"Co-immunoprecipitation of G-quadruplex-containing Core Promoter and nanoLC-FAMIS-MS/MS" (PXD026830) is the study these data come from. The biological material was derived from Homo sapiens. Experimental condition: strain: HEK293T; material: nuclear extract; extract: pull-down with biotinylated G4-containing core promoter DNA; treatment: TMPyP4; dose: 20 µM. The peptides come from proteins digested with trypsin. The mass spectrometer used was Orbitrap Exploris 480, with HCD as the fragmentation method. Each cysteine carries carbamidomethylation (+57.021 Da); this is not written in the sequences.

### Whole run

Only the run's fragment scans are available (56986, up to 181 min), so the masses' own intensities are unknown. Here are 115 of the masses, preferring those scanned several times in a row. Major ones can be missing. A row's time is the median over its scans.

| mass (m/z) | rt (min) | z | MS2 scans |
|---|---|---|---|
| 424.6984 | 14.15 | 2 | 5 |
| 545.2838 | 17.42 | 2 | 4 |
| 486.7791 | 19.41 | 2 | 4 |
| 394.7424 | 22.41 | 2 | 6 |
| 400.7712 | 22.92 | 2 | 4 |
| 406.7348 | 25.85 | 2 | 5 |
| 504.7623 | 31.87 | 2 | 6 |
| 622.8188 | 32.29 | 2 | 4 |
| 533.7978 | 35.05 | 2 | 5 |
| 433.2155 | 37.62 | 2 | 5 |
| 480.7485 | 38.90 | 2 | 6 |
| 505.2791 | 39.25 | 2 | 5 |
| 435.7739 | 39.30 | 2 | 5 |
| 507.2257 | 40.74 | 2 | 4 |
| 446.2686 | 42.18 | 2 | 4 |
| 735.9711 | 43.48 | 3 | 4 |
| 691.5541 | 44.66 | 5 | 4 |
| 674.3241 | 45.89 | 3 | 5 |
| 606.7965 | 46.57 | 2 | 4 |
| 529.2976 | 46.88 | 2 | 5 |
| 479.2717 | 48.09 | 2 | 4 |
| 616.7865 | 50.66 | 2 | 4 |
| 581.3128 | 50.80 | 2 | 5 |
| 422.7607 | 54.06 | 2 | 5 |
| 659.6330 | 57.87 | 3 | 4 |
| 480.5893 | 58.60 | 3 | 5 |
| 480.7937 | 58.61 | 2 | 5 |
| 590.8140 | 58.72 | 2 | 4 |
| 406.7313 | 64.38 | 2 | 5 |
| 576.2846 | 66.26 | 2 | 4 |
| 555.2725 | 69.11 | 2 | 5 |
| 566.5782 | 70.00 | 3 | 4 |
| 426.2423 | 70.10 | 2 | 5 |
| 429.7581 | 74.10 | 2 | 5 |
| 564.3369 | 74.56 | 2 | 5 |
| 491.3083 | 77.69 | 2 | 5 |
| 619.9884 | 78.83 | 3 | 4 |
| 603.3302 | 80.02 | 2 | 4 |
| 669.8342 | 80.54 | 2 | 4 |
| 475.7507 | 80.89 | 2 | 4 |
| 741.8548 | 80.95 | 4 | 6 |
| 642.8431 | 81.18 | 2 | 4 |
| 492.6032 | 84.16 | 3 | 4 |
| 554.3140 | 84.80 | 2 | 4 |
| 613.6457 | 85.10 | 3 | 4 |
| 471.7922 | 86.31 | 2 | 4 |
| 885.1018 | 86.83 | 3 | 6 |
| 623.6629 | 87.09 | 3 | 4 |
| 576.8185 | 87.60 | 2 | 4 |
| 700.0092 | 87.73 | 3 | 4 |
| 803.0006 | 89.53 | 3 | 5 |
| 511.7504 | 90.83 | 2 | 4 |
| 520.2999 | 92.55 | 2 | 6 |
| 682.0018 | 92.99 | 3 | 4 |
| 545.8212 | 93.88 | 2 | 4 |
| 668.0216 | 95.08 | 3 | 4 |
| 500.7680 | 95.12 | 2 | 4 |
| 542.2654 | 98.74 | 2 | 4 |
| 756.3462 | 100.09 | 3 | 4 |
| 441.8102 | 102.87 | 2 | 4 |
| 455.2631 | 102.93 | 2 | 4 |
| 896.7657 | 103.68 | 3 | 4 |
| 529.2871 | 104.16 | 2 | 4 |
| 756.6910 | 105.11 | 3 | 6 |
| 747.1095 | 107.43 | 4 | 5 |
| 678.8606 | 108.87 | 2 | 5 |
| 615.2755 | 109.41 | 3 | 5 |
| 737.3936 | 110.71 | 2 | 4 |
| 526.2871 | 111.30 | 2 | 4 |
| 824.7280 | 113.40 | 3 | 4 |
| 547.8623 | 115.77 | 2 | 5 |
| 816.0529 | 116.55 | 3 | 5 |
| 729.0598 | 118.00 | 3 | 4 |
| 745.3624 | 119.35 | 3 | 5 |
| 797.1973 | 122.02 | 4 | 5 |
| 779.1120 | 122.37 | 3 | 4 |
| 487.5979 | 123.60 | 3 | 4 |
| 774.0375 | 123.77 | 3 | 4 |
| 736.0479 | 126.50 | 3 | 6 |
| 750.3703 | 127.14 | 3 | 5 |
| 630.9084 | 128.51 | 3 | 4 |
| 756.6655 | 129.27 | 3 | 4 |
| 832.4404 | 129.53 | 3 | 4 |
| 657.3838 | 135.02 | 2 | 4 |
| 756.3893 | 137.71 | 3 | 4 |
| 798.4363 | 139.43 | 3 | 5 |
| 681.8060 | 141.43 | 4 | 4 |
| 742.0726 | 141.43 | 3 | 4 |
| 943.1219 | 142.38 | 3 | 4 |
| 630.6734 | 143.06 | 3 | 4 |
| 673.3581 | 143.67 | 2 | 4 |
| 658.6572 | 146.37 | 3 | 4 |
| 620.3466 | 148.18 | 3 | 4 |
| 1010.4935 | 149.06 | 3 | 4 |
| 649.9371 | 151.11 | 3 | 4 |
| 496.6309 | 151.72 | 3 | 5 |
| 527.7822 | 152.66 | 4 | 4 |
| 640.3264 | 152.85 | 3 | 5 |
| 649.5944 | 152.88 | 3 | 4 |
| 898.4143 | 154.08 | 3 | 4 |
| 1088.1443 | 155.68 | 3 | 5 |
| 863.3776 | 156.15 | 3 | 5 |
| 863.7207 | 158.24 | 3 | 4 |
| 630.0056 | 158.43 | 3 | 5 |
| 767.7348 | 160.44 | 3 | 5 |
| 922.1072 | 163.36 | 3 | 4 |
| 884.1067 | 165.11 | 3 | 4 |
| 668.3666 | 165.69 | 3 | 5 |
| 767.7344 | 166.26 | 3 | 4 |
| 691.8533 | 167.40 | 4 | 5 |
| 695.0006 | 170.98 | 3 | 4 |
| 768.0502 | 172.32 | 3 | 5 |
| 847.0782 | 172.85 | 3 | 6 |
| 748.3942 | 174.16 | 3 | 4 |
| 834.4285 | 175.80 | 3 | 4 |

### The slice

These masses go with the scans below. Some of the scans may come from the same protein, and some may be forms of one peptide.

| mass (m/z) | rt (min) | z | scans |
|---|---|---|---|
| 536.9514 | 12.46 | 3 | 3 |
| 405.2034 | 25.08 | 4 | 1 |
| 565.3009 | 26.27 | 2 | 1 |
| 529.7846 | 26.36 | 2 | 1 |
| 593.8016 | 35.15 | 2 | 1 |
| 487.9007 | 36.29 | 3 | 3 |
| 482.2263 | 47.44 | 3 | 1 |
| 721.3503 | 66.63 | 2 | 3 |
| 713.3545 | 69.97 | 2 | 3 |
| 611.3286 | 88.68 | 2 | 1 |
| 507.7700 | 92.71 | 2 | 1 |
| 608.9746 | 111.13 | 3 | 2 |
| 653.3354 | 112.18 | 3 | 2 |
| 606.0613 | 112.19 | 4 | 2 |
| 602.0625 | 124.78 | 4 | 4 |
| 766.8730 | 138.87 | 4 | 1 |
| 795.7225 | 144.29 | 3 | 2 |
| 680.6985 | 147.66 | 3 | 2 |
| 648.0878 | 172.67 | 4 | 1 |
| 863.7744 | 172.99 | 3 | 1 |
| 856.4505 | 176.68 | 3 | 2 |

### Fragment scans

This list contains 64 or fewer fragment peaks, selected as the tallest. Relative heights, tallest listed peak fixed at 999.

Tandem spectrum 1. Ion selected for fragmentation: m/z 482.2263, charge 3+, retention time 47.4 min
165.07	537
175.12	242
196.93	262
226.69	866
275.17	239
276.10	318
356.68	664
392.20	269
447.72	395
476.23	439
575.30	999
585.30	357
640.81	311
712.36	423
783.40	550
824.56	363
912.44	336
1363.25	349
Leading candidate: M[Oxidation]QGSLEAHVN[Ammonia-loss]GFR
Conf.: likely
From: FACT complex subunit SPT16 (SUPT16H, Q9Y5B9), if the peptide is right
Peak assignments:
  175.12 y1
  476.23 y4
  575.30 y5
  712.36 y6
  356.68 y6(2+)
  783.40 y7
  392.20 y7(2+)
  912.44 y8
  585.30 y11(2+)
  276.10 b2
  447.72 y8-18(2+)
  640.81 y12-17(2+)

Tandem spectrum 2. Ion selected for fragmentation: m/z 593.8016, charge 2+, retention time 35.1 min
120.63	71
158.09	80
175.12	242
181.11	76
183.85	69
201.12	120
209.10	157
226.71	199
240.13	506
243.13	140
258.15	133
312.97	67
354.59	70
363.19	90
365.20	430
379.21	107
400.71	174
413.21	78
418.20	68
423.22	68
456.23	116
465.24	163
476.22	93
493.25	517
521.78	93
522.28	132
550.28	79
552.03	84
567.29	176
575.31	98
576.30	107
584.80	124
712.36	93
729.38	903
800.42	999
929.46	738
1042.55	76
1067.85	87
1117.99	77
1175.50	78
Leading candidate: GSLEAHVNGFR
Conf.: near certain
From: FACT complex subunit SPT16 (SUPT16H, Q9Y5B9)
Peak assignments:
  175.12 y1
  379.21 y3
  493.25 y4
  729.38 y6
  365.20 y6(2+)
  800.42 y7
  400.71 y7(2+)
  929.46 y8
  465.24 y8(2+)
  1042.55 y9
  521.78 y9(2+)
  258.15 b3
  158.09 y1-17
  476.22 y4-17
  712.36 y6-17
  456.23 y8-18(2+)
  240.13 b3-18
  584.80 precursor-18(2+)
  181.11 internal AH-28
  201.12 internal SL
  209.10 internal AH
  243.13 internal LE

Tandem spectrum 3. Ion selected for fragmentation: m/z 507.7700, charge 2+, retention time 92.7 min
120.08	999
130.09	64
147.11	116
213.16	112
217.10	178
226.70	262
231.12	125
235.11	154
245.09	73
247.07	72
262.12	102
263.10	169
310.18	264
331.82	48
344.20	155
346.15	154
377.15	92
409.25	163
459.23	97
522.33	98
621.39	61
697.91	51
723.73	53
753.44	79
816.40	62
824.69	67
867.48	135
Leading candidate: FDMVIVYK
Conf.: near certain
From: FACT complex subunit SPT16 (SUPT16H, Q9Y5B9)
Peak assignments:
  147.11 y1
  310.18 y2
  409.25 y3
  522.33 y4
  621.39 y5
  867.48 y7
  263.10 b2
  130.09 y1-17
  245.09 b2-18
  235.11 a2
  213.16 internal VI
  231.12 internal MV
  247.07 internal DM
  344.20 internal MVI
  346.15 internal DMV
  459.23 internal DMVI
  120.08 immonium F

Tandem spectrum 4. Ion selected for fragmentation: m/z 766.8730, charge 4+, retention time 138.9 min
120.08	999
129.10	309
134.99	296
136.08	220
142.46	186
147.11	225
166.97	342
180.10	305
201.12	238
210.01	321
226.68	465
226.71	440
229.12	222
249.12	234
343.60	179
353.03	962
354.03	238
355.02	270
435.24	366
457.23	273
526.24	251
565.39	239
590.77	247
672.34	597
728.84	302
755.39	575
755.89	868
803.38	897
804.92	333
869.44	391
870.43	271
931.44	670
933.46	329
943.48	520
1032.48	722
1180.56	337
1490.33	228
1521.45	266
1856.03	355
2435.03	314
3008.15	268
Leading candidate: VEALTKEELEFEVPFRDLGFNGAPYR + a calcium ion in place of two protons (+37.947 Da) (site open)
Conf.: toss-up
From: FACT complex subunit SPT16 (SUPT16H, Q9Y5B9), if the peptide is right
Peak assignments:
  435.24 y3
  755.39 y13(2+)
  804.92 y14(2+)
  869.44 y15(2+)
  229.12 b2
  1180.56 b10
  590.77 b10(2+)
  728.84 b12(2+)
  201.12 a2
  120.08 immonium F
  136.08 immonium Y
  755.89 y13(2+) iso1

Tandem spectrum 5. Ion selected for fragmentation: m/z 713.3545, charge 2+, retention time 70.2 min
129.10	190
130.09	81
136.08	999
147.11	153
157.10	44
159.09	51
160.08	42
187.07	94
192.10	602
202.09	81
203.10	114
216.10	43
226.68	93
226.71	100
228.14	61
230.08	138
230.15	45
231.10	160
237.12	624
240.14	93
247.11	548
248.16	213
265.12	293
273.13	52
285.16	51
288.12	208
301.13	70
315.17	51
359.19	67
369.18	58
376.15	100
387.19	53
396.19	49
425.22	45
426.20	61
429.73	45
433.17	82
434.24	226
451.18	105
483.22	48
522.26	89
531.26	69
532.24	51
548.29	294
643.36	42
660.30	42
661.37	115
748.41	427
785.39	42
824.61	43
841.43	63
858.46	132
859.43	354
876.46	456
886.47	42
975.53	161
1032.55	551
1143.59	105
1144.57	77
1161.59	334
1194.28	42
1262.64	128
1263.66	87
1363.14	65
Leading candidate: YTEGVQSLNWTK
Conf.: near certain
From: FACT complex subunit SPT16 (SUPT16H, Q9Y5B9)
Peak assignments:
  147.11 y1
  248.16 y2
  434.24 y3
  548.29 y4
  661.37 y5
  748.41 y6
  876.46 y7
  975.53 y8
  1032.55 y9
  1161.59 y10
  1262.64 y11
  265.12 b2
  451.18 b4
  129.10 y1-18
  130.09 y1-17
  230.15 y2-18
  531.26 y4-17
  643.36 y5-18
  859.43 y7-17
  429.73 y7-18(2+)
  1143.59 y10-18
  1144.57 y10-17
  247.11 b2-18
  376.15 b3-18
  433.17 b4-18
  532.24 b5-18
  660.30 b6-18
  237.12 a2
  157.10 internal GV
  187.07 internal EG
  203.10 internal TE-28
  216.10 internal QS
  228.14 internal VQ
  231.10 internal TE
  273.13 internal NW-28
  285.16 internal GVQ
  288.12 internal TEG
  301.13 internal NW
  315.17 internal VQS
  387.19 internal TEGV
  136.08 immonium Y
  159.09 immonium W

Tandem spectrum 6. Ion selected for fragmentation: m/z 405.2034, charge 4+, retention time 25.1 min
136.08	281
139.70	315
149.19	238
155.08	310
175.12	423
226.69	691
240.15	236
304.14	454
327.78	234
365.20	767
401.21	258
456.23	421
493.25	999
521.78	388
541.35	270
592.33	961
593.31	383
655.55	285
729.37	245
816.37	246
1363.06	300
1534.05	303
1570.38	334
Against scan 2, the neutral mass is about 431.20 Da heavier. Shared peaks include scan 2's y1, y4, y6, y6(2+) and y9(2+).
Leading candidate: RM[Oxidation]QGSLEAHVNGFR
Conf.: very likely
From: FACT complex subunit SPT16 (SUPT16H, Q9Y5B9)
Peak assignments:
  175.12 y1
  493.25 y4
  592.33 y5
  729.37 y6
  365.20 y6(2+)
  521.78 y9(2+)
  304.14 b2
  456.23 y8-18(2+)
  240.15 b2-64

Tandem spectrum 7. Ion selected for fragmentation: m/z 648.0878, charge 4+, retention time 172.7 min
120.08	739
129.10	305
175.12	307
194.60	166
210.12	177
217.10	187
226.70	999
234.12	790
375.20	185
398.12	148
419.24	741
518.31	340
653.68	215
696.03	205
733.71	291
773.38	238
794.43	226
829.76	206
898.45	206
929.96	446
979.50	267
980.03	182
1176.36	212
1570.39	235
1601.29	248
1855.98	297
Leading candidate: NFIEKVEALTKEELEFEVPFR plus a sodium ion in place of a proton (+21.982 Da), site not determined
Conf.: toss-up
From: FACT complex subunit SPT16 (SUPT16H, Q9Y5B9), if the peptide is right
Peak assignments:
  175.12 y1
  419.24 y3
  210.12 y3(2+)
  518.31 y4
  794.43 y6
  773.38 y12(2+)
  929.96 y15(2+)
  979.50 y16(2+)
  696.03 y17(3+)
  375.20 b3
  898.45 b15(2+)
  234.12 a2
  120.08 immonium F

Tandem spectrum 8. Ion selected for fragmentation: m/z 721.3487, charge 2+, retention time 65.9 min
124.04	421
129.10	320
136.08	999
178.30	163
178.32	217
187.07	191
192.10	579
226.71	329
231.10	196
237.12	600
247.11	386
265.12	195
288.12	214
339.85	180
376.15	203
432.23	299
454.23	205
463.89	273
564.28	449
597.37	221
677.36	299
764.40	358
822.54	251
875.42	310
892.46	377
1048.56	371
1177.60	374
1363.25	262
Relative to scan 5, this peptide measures about 15.99 Da heavier. Recurring here: that scan's b2. Shifted by that mass: that scan's y4 to 564.28, y5 to 677.36, y6 to 764.40, y7 to 892.46, y9 to 1048.56.
Leading candidate: YTEGVQSLNW[Oxidation]TK
Conf.: likely
From: FACT complex subunit SPT16 (SUPT16H, Q9Y5B9), if the peptide is right
Peak assignments:
  564.28 y4
  677.36 y5
  764.40 y6
  892.46 y7
  1048.56 y9
  1177.60 y10
  265.12 b2
  129.10 y1-18
  432.23 y3-18
  875.42 y7-17
  247.11 b2-18
  376.15 b3-18
  237.12 a2
  187.07 internal EG
  231.10 internal TE
  288.12 internal TEG
  136.08 immonium Y

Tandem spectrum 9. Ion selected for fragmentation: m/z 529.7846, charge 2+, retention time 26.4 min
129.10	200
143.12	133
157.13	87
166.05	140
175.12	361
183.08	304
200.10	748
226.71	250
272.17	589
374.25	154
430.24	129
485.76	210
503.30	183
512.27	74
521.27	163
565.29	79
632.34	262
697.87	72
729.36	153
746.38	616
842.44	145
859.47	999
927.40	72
Leading candidate: AQLNEEAKR
Conf.: near certain
From: FACT complex subunit SPT16 (SUPT16H, Q9Y5B9)
Peak assignments:
  175.12 y1
  374.25 y3
  503.30 y4
  632.34 y5
  746.38 y6
  859.47 y7
  430.24 y7(2+)
  200.10 b2
  729.36 y6-17
  842.44 y7-17
  485.76 y8-17(2+)
  183.08 b2-17
  521.27 precursor-17(2+)

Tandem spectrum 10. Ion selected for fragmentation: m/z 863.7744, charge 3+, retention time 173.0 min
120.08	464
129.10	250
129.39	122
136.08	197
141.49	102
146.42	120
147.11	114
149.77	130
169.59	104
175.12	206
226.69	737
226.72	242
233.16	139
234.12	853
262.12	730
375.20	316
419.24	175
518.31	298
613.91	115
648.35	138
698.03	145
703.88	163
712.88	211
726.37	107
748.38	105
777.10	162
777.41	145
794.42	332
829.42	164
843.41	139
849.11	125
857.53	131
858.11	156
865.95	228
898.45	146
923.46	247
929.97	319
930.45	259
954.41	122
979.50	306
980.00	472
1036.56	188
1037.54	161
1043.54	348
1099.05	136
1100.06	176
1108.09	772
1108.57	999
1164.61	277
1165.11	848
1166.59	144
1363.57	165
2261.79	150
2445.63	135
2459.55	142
Leading candidate: NFIEKVEALTKEELEFEVPFR, carrying a sodium ion in place of a proton (+21.982 Da) at an undetermined site
Conf.: very likely
From: FACT complex subunit SPT16 (SUPT16H, Q9Y5B9)
Peak assignments:
  175.12 y1
  419.24 y3
  518.31 y4
  794.42 y6
  923.46 y7
  1036.56 y8
  929.97 y15(2+)
  979.50 y16(2+)
  1043.54 y17(2+)
  1108.09 y18(2+)
  1164.61 y19(2+)
  262.12 b2
  375.20 b3
  648.35 b11(2+)
  712.88 b12(2+)
  777.41 b13(2+)
  898.45 b15(2+)
  1099.05 y18-18(2+)
  703.88 b12-18(2+)
  234.12 a2
  858.11 precursor-17(3+)
  120.08 immonium F
  980.00 y16(2+) iso1

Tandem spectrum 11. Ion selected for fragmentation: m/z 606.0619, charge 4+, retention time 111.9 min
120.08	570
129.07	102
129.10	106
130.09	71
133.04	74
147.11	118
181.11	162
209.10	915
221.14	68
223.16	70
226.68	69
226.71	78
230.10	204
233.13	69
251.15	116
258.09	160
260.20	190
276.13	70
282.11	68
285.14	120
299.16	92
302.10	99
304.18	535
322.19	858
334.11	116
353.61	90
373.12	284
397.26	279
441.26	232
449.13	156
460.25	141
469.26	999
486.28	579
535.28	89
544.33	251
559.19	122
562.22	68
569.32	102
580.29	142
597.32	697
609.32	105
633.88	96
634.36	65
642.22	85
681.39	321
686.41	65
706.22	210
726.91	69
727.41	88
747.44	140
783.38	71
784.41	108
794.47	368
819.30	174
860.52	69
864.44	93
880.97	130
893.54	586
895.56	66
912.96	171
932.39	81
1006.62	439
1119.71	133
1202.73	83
Leading candidate: HALFQPCDGEM[Oxidation]IIVLHFHLK
Conf.: near certain
From: FACT complex subunit SPT16 (SUPT16H, Q9Y5B9)
Peak assignments:
  147.11 y1
  260.20 y2
  397.26 y3
  544.33 y4
  681.39 y5
  794.47 y6
  893.54 y7
  1006.62 y8
  1119.71 y9
  633.88 y10(2+)
  726.91 y12(2+)
  784.41 y13(2+)
  864.44 y14(2+)
  912.96 y15(2+)
  209.10 b2
  322.19 b3
  469.26 b4
  597.32 b5
  299.16 b5(2+)
  129.10 y1-18
  130.09 y1-17
  880.97 y15-64(2+)
  304.18 b3-18
  580.29 b5-17
  181.11 a2
  441.26 a4
  569.32 a5
  223.16 internal LH-28
  230.10 internal PC-28
  251.15 internal LH
  258.09 internal PC
  276.13 internal FQ
  285.14 internal HF
  302.10 internal DGE
  334.11 internal GEM[Oxidation]
  373.12 internal PCD
  449.13 internal DGEM[Oxidation]
  535.28 internal LHFH
  559.19 internal PCDGE
  706.22 internal PCDGEM[Oxidation]
  120.08 immonium F
  133.04 immonium C(cam)
  727.41 y12(2+) iso1

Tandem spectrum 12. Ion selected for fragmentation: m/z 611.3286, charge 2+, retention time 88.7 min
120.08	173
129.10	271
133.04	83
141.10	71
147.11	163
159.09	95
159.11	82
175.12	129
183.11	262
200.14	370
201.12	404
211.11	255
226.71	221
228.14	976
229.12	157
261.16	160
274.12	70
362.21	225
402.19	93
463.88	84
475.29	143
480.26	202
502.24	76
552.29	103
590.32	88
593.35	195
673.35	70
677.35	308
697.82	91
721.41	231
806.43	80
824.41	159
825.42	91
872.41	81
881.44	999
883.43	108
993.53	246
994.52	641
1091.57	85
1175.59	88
Leading candidate: INLGFSDLTNK
Conf.: near certain
From: FACT complex subunit SPT16 (SUPT16H, Q9Y5B9)
Peak assignments:
  147.11 y1
  261.16 y2
  362.21 y3
  475.29 y4
  590.32 y5
  677.35 y6
  824.41 y7
  881.44 y8
  994.52 y9
  228.14 b2
  129.10 y1-18
  211.11 b2-17
  200.14 a2
  201.12 internal DL-28
  229.12 internal DL
  120.08 immonium F

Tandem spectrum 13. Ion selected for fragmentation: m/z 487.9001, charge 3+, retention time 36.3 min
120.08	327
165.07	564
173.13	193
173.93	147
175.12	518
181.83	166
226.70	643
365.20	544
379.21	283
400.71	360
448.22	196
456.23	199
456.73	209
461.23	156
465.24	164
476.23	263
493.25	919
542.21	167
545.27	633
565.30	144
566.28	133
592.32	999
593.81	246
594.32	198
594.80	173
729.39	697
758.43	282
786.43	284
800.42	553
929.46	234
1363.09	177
Relative to scan 6, this peptide measures about 156.11 Da lighter. Shared peaks include that scan's y1, y4, y5, y6 and y6(2+).
Leading candidate: M[Oxidation]QGSLEAHVNGFR
Conf.: near certain
From: FACT complex subunit SPT16 (SUPT16H, Q9Y5B9)
Peak assignments:
  175.12 y1
  379.21 y3
  493.25 y4
  592.32 y5
  729.39 y6
  365.20 y6(2+)
  800.42 y7
  400.71 y7(2+)
  929.46 y8
  465.24 y8(2+)
  565.30 y10(2+)
  593.81 y11(2+)
  476.23 y4-17
  456.23 y8-18(2+)
  456.73 y8-17(2+)
  120.08 immonium F

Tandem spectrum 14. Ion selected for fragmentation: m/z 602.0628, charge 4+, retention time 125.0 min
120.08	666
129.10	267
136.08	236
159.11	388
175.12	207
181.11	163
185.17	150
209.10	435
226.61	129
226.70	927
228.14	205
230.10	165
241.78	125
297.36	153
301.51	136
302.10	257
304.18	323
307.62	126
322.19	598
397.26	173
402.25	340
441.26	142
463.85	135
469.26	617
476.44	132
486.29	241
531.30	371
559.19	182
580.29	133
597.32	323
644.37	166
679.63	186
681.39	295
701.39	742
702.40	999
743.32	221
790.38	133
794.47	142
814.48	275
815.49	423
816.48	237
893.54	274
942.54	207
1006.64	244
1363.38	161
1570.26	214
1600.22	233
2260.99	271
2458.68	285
Against scan 11, the neutral mass is about 16.00 Da lighter. Recurring here: scan 11's b3, b4, b5, y3, y5, y6, y7 and y8.
Leading candidate: HALFQPCDGEMIIVLHFHLK
Conf.: very likely
From: FACT complex subunit SPT16 (SUPT16H, Q9Y5B9)
Peak assignments:
  397.26 y3
  681.39 y5
  794.47 y6
  893.54 y7
  1006.64 y8
  209.10 b2
  322.19 b3
  469.26 b4
  597.32 b5
  129.10 y1-18
  304.18 b3-18
  580.29 b5-17
  181.11 a2
  441.26 a4
  302.10 internal DGE
  559.19 internal PCDGE
  120.08 immonium F

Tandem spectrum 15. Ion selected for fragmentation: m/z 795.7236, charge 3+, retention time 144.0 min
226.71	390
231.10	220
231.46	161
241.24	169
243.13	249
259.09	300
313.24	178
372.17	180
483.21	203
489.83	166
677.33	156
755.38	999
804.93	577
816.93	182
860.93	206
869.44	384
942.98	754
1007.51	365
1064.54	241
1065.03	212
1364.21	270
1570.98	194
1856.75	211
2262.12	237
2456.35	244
Leading candidate: EELEFEVPFRDLGFNGAPYR
Conf.: very likely
From: FACT complex subunit SPT16 (SUPT16H, Q9Y5B9)
Peak assignments:
  677.33 y6
  755.38 y13(2+)
  804.93 y14(2+)
  869.44 y15(2+)
  942.98 y16(2+)
  1007.51 y17(2+)
  259.09 b2
  372.17 b3
  860.93 y15-17(2+)
  483.21 b4-18
  231.10 a2
  243.13 internal EL

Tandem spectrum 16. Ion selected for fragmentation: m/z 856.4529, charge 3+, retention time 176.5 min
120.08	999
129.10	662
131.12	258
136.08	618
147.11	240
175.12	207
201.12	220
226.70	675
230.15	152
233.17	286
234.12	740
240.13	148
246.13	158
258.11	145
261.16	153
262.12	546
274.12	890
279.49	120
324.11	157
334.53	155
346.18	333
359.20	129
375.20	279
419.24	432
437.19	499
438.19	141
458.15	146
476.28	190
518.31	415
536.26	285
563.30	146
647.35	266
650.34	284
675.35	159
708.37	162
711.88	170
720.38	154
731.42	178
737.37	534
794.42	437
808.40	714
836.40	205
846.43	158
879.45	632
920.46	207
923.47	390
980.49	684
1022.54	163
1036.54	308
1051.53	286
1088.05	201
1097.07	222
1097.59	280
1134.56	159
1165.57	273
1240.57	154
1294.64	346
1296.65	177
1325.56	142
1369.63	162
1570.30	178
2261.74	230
Relative to scan 10, this peptide measures about 21.96 Da lighter. Shared peaks include scan 10's b2, b3, y1, y3, y4, y6, y7 and y8.
Leading candidate: NFIEKVEALTKEELEFEVPFR
Conf.: near certain
From: FACT complex subunit SPT16 (SUPT16H, Q9Y5B9)
Peak assignments:
  175.12 y1
  419.24 y3
  518.31 y4
  647.35 y5
  794.42 y6
  923.47 y7
  1036.54 y8
  1294.64 y10
  711.88 y11(2+)
  1097.07 y18(2+)
  262.12 b2
  375.20 b3
  731.42 b6
  234.12 a2
  120.08 immonium F
Apparently also in the isolation window: LCYVALDFEQEM[Oxidation]ATAASSSSLEK (3+), giving y1 147.11, b2 274.12, b3 437.19, y4 476.28, b4 536.26, y5 563.30, y6 650.34, b6 720.38, y7 737.37, y8 808.40, y9 879.45, y10 980.49, y11 1051.53

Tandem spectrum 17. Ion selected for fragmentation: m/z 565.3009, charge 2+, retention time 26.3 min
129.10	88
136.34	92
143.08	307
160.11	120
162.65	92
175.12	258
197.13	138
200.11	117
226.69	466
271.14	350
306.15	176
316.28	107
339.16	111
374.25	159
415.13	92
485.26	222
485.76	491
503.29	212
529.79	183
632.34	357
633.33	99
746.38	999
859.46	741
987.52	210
Against scan 9, the neutral mass is about 71.03 Da heavier. Shared peaks include scan 9's y1, y3, y4, y5, y6 and y7. Moved by the same mass: scan 9's b2 to 271.14 (b3 here).
Leading candidate: AAQLNEEAKR
Conf.: near certain
From: FACT complex subunit SPT16 (SUPT16H, Q9Y5B9)
Peak assignments:
  175.12 y1
  374.25 y3
  503.29 y4
  632.34 y5
  746.38 y6
  859.46 y7
  987.52 y8
  529.79 y9(2+)
  143.08 b2
  271.14 b3
  485.26 y8-18(2+)
  485.76 y8-17(2+)
  200.11 internal AQ

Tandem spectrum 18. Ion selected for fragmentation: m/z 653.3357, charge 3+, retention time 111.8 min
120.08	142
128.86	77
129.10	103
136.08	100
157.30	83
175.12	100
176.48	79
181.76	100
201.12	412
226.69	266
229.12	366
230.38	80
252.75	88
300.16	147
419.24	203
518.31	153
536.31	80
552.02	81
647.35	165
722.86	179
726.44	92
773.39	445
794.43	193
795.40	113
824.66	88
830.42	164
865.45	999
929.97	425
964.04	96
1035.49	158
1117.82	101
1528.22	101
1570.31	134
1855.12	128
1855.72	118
Compared with scan 10, this peptide measures about 631.32 Da lighter. Shared peaks include that scan's y1, y3, y4, y6 and y15(2+).
Leading candidate: VEALTKEELEFEVPFR, carrying a sodium ion in place of a proton (+21.982 Da) at an undetermined site
Conf.: very likely
From: FACT complex subunit SPT16 (SUPT16H, Q9Y5B9)
Peak assignments:
  175.12 y1
  419.24 y3
  518.31 y4
  647.35 y5
  794.43 y6
  722.86 y11(2+)
  773.39 y12(2+)
  865.45 y14(2+)
  929.97 y15(2+)
  229.12 b2
  300.16 b3
  201.12 a2
  120.08 immonium F

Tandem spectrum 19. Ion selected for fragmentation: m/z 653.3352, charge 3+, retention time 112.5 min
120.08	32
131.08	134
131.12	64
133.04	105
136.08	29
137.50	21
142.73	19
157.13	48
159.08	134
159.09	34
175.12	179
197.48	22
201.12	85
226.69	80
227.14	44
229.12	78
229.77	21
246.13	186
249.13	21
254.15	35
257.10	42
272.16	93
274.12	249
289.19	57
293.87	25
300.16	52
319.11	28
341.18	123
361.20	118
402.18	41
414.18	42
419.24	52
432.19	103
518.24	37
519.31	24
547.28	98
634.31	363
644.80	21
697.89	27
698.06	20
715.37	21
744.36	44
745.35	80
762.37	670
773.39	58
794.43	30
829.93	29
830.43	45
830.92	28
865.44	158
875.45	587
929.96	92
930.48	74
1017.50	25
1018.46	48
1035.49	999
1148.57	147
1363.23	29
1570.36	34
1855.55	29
Leading candidate: VEALTKEELEFEVPFR plus a sodium ion in place of a proton (+21.982 Da), site not determined
Conf.: toss-up
From: FACT complex subunit SPT16 (SUPT16H, Q9Y5B9), if the peptide is right
Peak assignments:
  175.12 y1
  419.24 y3
  794.43 y6
  773.39 y12(2+)
  829.93 y13(2+)
  865.44 y14(2+)
  929.96 y15(2+)
  229.12 b2
  300.16 b3
  1148.57 y9-17
  201.12 a2
  272.16 a3
  120.08 immonium F
  830.43 y13(2+) iso1

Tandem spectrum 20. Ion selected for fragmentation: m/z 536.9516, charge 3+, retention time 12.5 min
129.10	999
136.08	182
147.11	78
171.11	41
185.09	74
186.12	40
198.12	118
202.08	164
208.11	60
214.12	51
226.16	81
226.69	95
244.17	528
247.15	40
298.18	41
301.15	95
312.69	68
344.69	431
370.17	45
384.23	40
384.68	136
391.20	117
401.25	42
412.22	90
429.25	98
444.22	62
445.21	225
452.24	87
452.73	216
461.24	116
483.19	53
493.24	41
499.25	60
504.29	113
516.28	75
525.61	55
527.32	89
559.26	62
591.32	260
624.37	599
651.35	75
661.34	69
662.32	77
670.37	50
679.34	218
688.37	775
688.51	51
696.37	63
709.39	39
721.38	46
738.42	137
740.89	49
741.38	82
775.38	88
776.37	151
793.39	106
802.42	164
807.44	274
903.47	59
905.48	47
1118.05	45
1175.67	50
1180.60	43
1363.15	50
Leading candidate: KSNVSYKNPSLM[Oxidation]PK
Conf.: near certain
From: FACT complex subunit SPT16 (SUPT16H, Q9Y5B9)
Peak assignments:
  147.11 y1
  244.17 y2
  391.20 y3
  504.29 y4
  591.32 y5
  688.37 y6
  344.69 y6(2+)
  802.42 y7
  1180.60 y10
  740.89 y13(2+)
  429.25 b4
  516.28 b5
  679.34 b6
  807.44 b7
  461.24 b8(2+)
  129.10 y1-18
  226.16 y2-18
  527.32 y5-64
  624.37 y6-64
  670.37 y6-18
  738.42 y7-64
  198.12 b2-18
  412.22 b4-17
  499.25 b5-17
  661.34 b6-18
  662.32 b6-17
  903.47 b8-18
  452.24 b8-18(2+)
  452.73 b8-17(2+)
  401.25 a4
  651.35 a6
  185.09 internal PS
  186.12 internal NV-28
  202.08 internal SN
  214.12 internal NV
  298.18 internal PSL
  301.15 internal SNV
  445.21 internal PSLM[Oxidation]
  493.24 internal SYKN
  136.08 immonium Y

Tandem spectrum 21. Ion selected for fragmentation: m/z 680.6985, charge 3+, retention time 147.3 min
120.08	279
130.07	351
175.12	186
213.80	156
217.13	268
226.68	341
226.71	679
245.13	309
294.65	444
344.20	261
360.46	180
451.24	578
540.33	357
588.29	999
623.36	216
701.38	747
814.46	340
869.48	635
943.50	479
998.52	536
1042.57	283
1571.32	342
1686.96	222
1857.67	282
Leading candidate: PPFVVTLDEVELIHFER
Conf.: near certain
From: FACT complex subunit SPT16 (SUPT16H, Q9Y5B9)
Peak assignments:
  175.12 y1
  451.24 y3
  588.29 y4
  294.65 y4(2+)
  701.38 y5
  814.46 y6
  943.50 y7
  1042.57 y8
  540.33 b5
  869.48 b8
  998.52 b9
  623.36 b6-18
  217.13 internal PF-28
  245.13 internal PF
  344.20 internal PFV
  120.08 immonium F

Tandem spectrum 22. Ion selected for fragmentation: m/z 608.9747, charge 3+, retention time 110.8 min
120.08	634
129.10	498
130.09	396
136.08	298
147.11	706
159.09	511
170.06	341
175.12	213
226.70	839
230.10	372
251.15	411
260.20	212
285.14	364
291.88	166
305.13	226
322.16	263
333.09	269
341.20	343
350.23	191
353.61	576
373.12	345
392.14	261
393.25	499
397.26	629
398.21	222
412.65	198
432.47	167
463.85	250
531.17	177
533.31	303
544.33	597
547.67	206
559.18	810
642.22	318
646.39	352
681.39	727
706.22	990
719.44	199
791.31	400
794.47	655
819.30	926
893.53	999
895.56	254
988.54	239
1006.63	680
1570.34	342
Against scan 11, the neutral mass is about 596.32 Da lighter. The peaks in common include that scan's y1, y2, y3, y4, y5, y6, y7 and y8.
Leading candidate: PCDGEM[Oxidation]IIVLHFHLK
Conf.: near certain
From: FACT complex subunit SPT16 (SUPT16H, Q9Y5B9)
Peak assignments:
  147.11 y1
  260.20 y2
  397.26 y3
  544.33 y4
  681.39 y5
  341.20 y5(2+)
  794.47 y6
  893.53 y7
  1006.63 y8
  373.12 b3
  559.18 b5
  706.22 b6
  819.30 b7
  129.10 y1-18
  130.09 y1-17
  642.22 b6-64
  230.10 a2
  791.31 a7
  251.15 internal LH
  285.14 internal HF
  333.09 internal CDG
  120.08 immonium F

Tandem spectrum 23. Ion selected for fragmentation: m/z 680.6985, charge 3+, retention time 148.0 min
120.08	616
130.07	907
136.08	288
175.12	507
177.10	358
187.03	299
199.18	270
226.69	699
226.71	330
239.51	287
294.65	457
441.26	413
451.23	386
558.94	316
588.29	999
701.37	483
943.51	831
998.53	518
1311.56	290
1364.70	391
The same precursor as scan 21. Shared peaks include that scan's b9, y1, y3, y4, y4(2+), y5 and y7.
Leading candidate: PPFVVTLDEVELIHFER
Conf.: very likely
From: FACT complex subunit SPT16 (SUPT16H, Q9Y5B9)
Peak assignments:
  175.12 y1
  451.23 y3
  588.29 y4
  294.65 y4(2+)
  701.37 y5
  943.51 y7
  441.26 b4
  998.53 b9
  177.10 b2-18
  120.08 immonium F

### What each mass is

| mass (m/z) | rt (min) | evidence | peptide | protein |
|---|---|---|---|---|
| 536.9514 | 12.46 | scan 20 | KSNVSYKNPSLM[Oxidation]PK | SUPT16H |
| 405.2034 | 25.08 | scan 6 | RM[Oxidation]QGSLEAHVNGFR | SUPT16H |
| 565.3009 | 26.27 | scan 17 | AAQLNEEAKR | SUPT16H |
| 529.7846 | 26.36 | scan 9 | AQLNEEAKR | SUPT16H |
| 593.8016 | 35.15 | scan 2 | GSLEAHVNGFR | SUPT16H |
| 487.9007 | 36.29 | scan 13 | M[Oxidation]QGSLEAHVNGFR | SUPT16H |
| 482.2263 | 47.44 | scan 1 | M[Oxidation]QGSLEAHVN[Ammonia-loss]GFR (uncertain) | SUPT16H, if the peptide is right |
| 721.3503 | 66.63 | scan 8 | YTEGVQSLNW[Oxidation]TK (uncertain) | SUPT16H, if the peptide is right |
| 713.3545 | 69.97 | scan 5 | YTEGVQSLNWTK | SUPT16H |
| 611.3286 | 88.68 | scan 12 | INLGFSDLTNK | SUPT16H |
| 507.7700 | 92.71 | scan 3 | FDMVIVYK | SUPT16H |
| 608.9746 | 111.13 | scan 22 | PCDGEM[Oxidation]IIVLHFHLK | SUPT16H |
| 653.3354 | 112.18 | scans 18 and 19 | VEALTKEELEFEVPFR plus a sodium ion in place of a proton (+21.982 Da), site not determined | SUPT16H |
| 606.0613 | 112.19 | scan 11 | HALFQPCDGEM[Oxidation]IIVLHFHLK | SUPT16H |
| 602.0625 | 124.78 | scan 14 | HALFQPCDGEMIIVLHFHLK | SUPT16H |
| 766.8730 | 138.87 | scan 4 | VEALTKEELEFEVPFRDLGFNGAPYR with a calcium ion in place of two protons (+37.947 Da); the site is not settled (only a guess) | SUPT16H, if the peptide is right |
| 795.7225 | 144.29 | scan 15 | EELEFEVPFRDLGFNGAPYR | SUPT16H |
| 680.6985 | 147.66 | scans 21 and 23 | PPFVVTLDEVELIHFER | SUPT16H |
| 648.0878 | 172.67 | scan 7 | NFIEKVEALTKEELEFEVPFR and a sodium ion in place of a proton (+21.982 Da), position not fixed by the fragments (only a guess) | SUPT16H, if the peptide is right |
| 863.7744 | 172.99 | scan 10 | NFIEKVEALTKEELEFEVPFR with a sodium ion in place of a proton (+21.982 Da); the site is not settled | SUPT16H |
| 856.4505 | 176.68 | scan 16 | NFIEKVEALTKEELEFEVPFR | SUPT16H |

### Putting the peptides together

- Scans 2, 3, 5, 6, 9, 10, 11, 12, 13, 14, 15, 16, 17, 18, 20, 21, 22 and 23: 15 peptides of FACT complex subunit SPT16 (SUPT16H, Q9Y5B9). These scans cover residues 379-389, 482-491, 507-520, 675-688, 706-725, 782-812, 831-847, 855-862 and 893-904 of its 1047 residues. Scans 1, 4, 7, 8 and 19 may belong here too.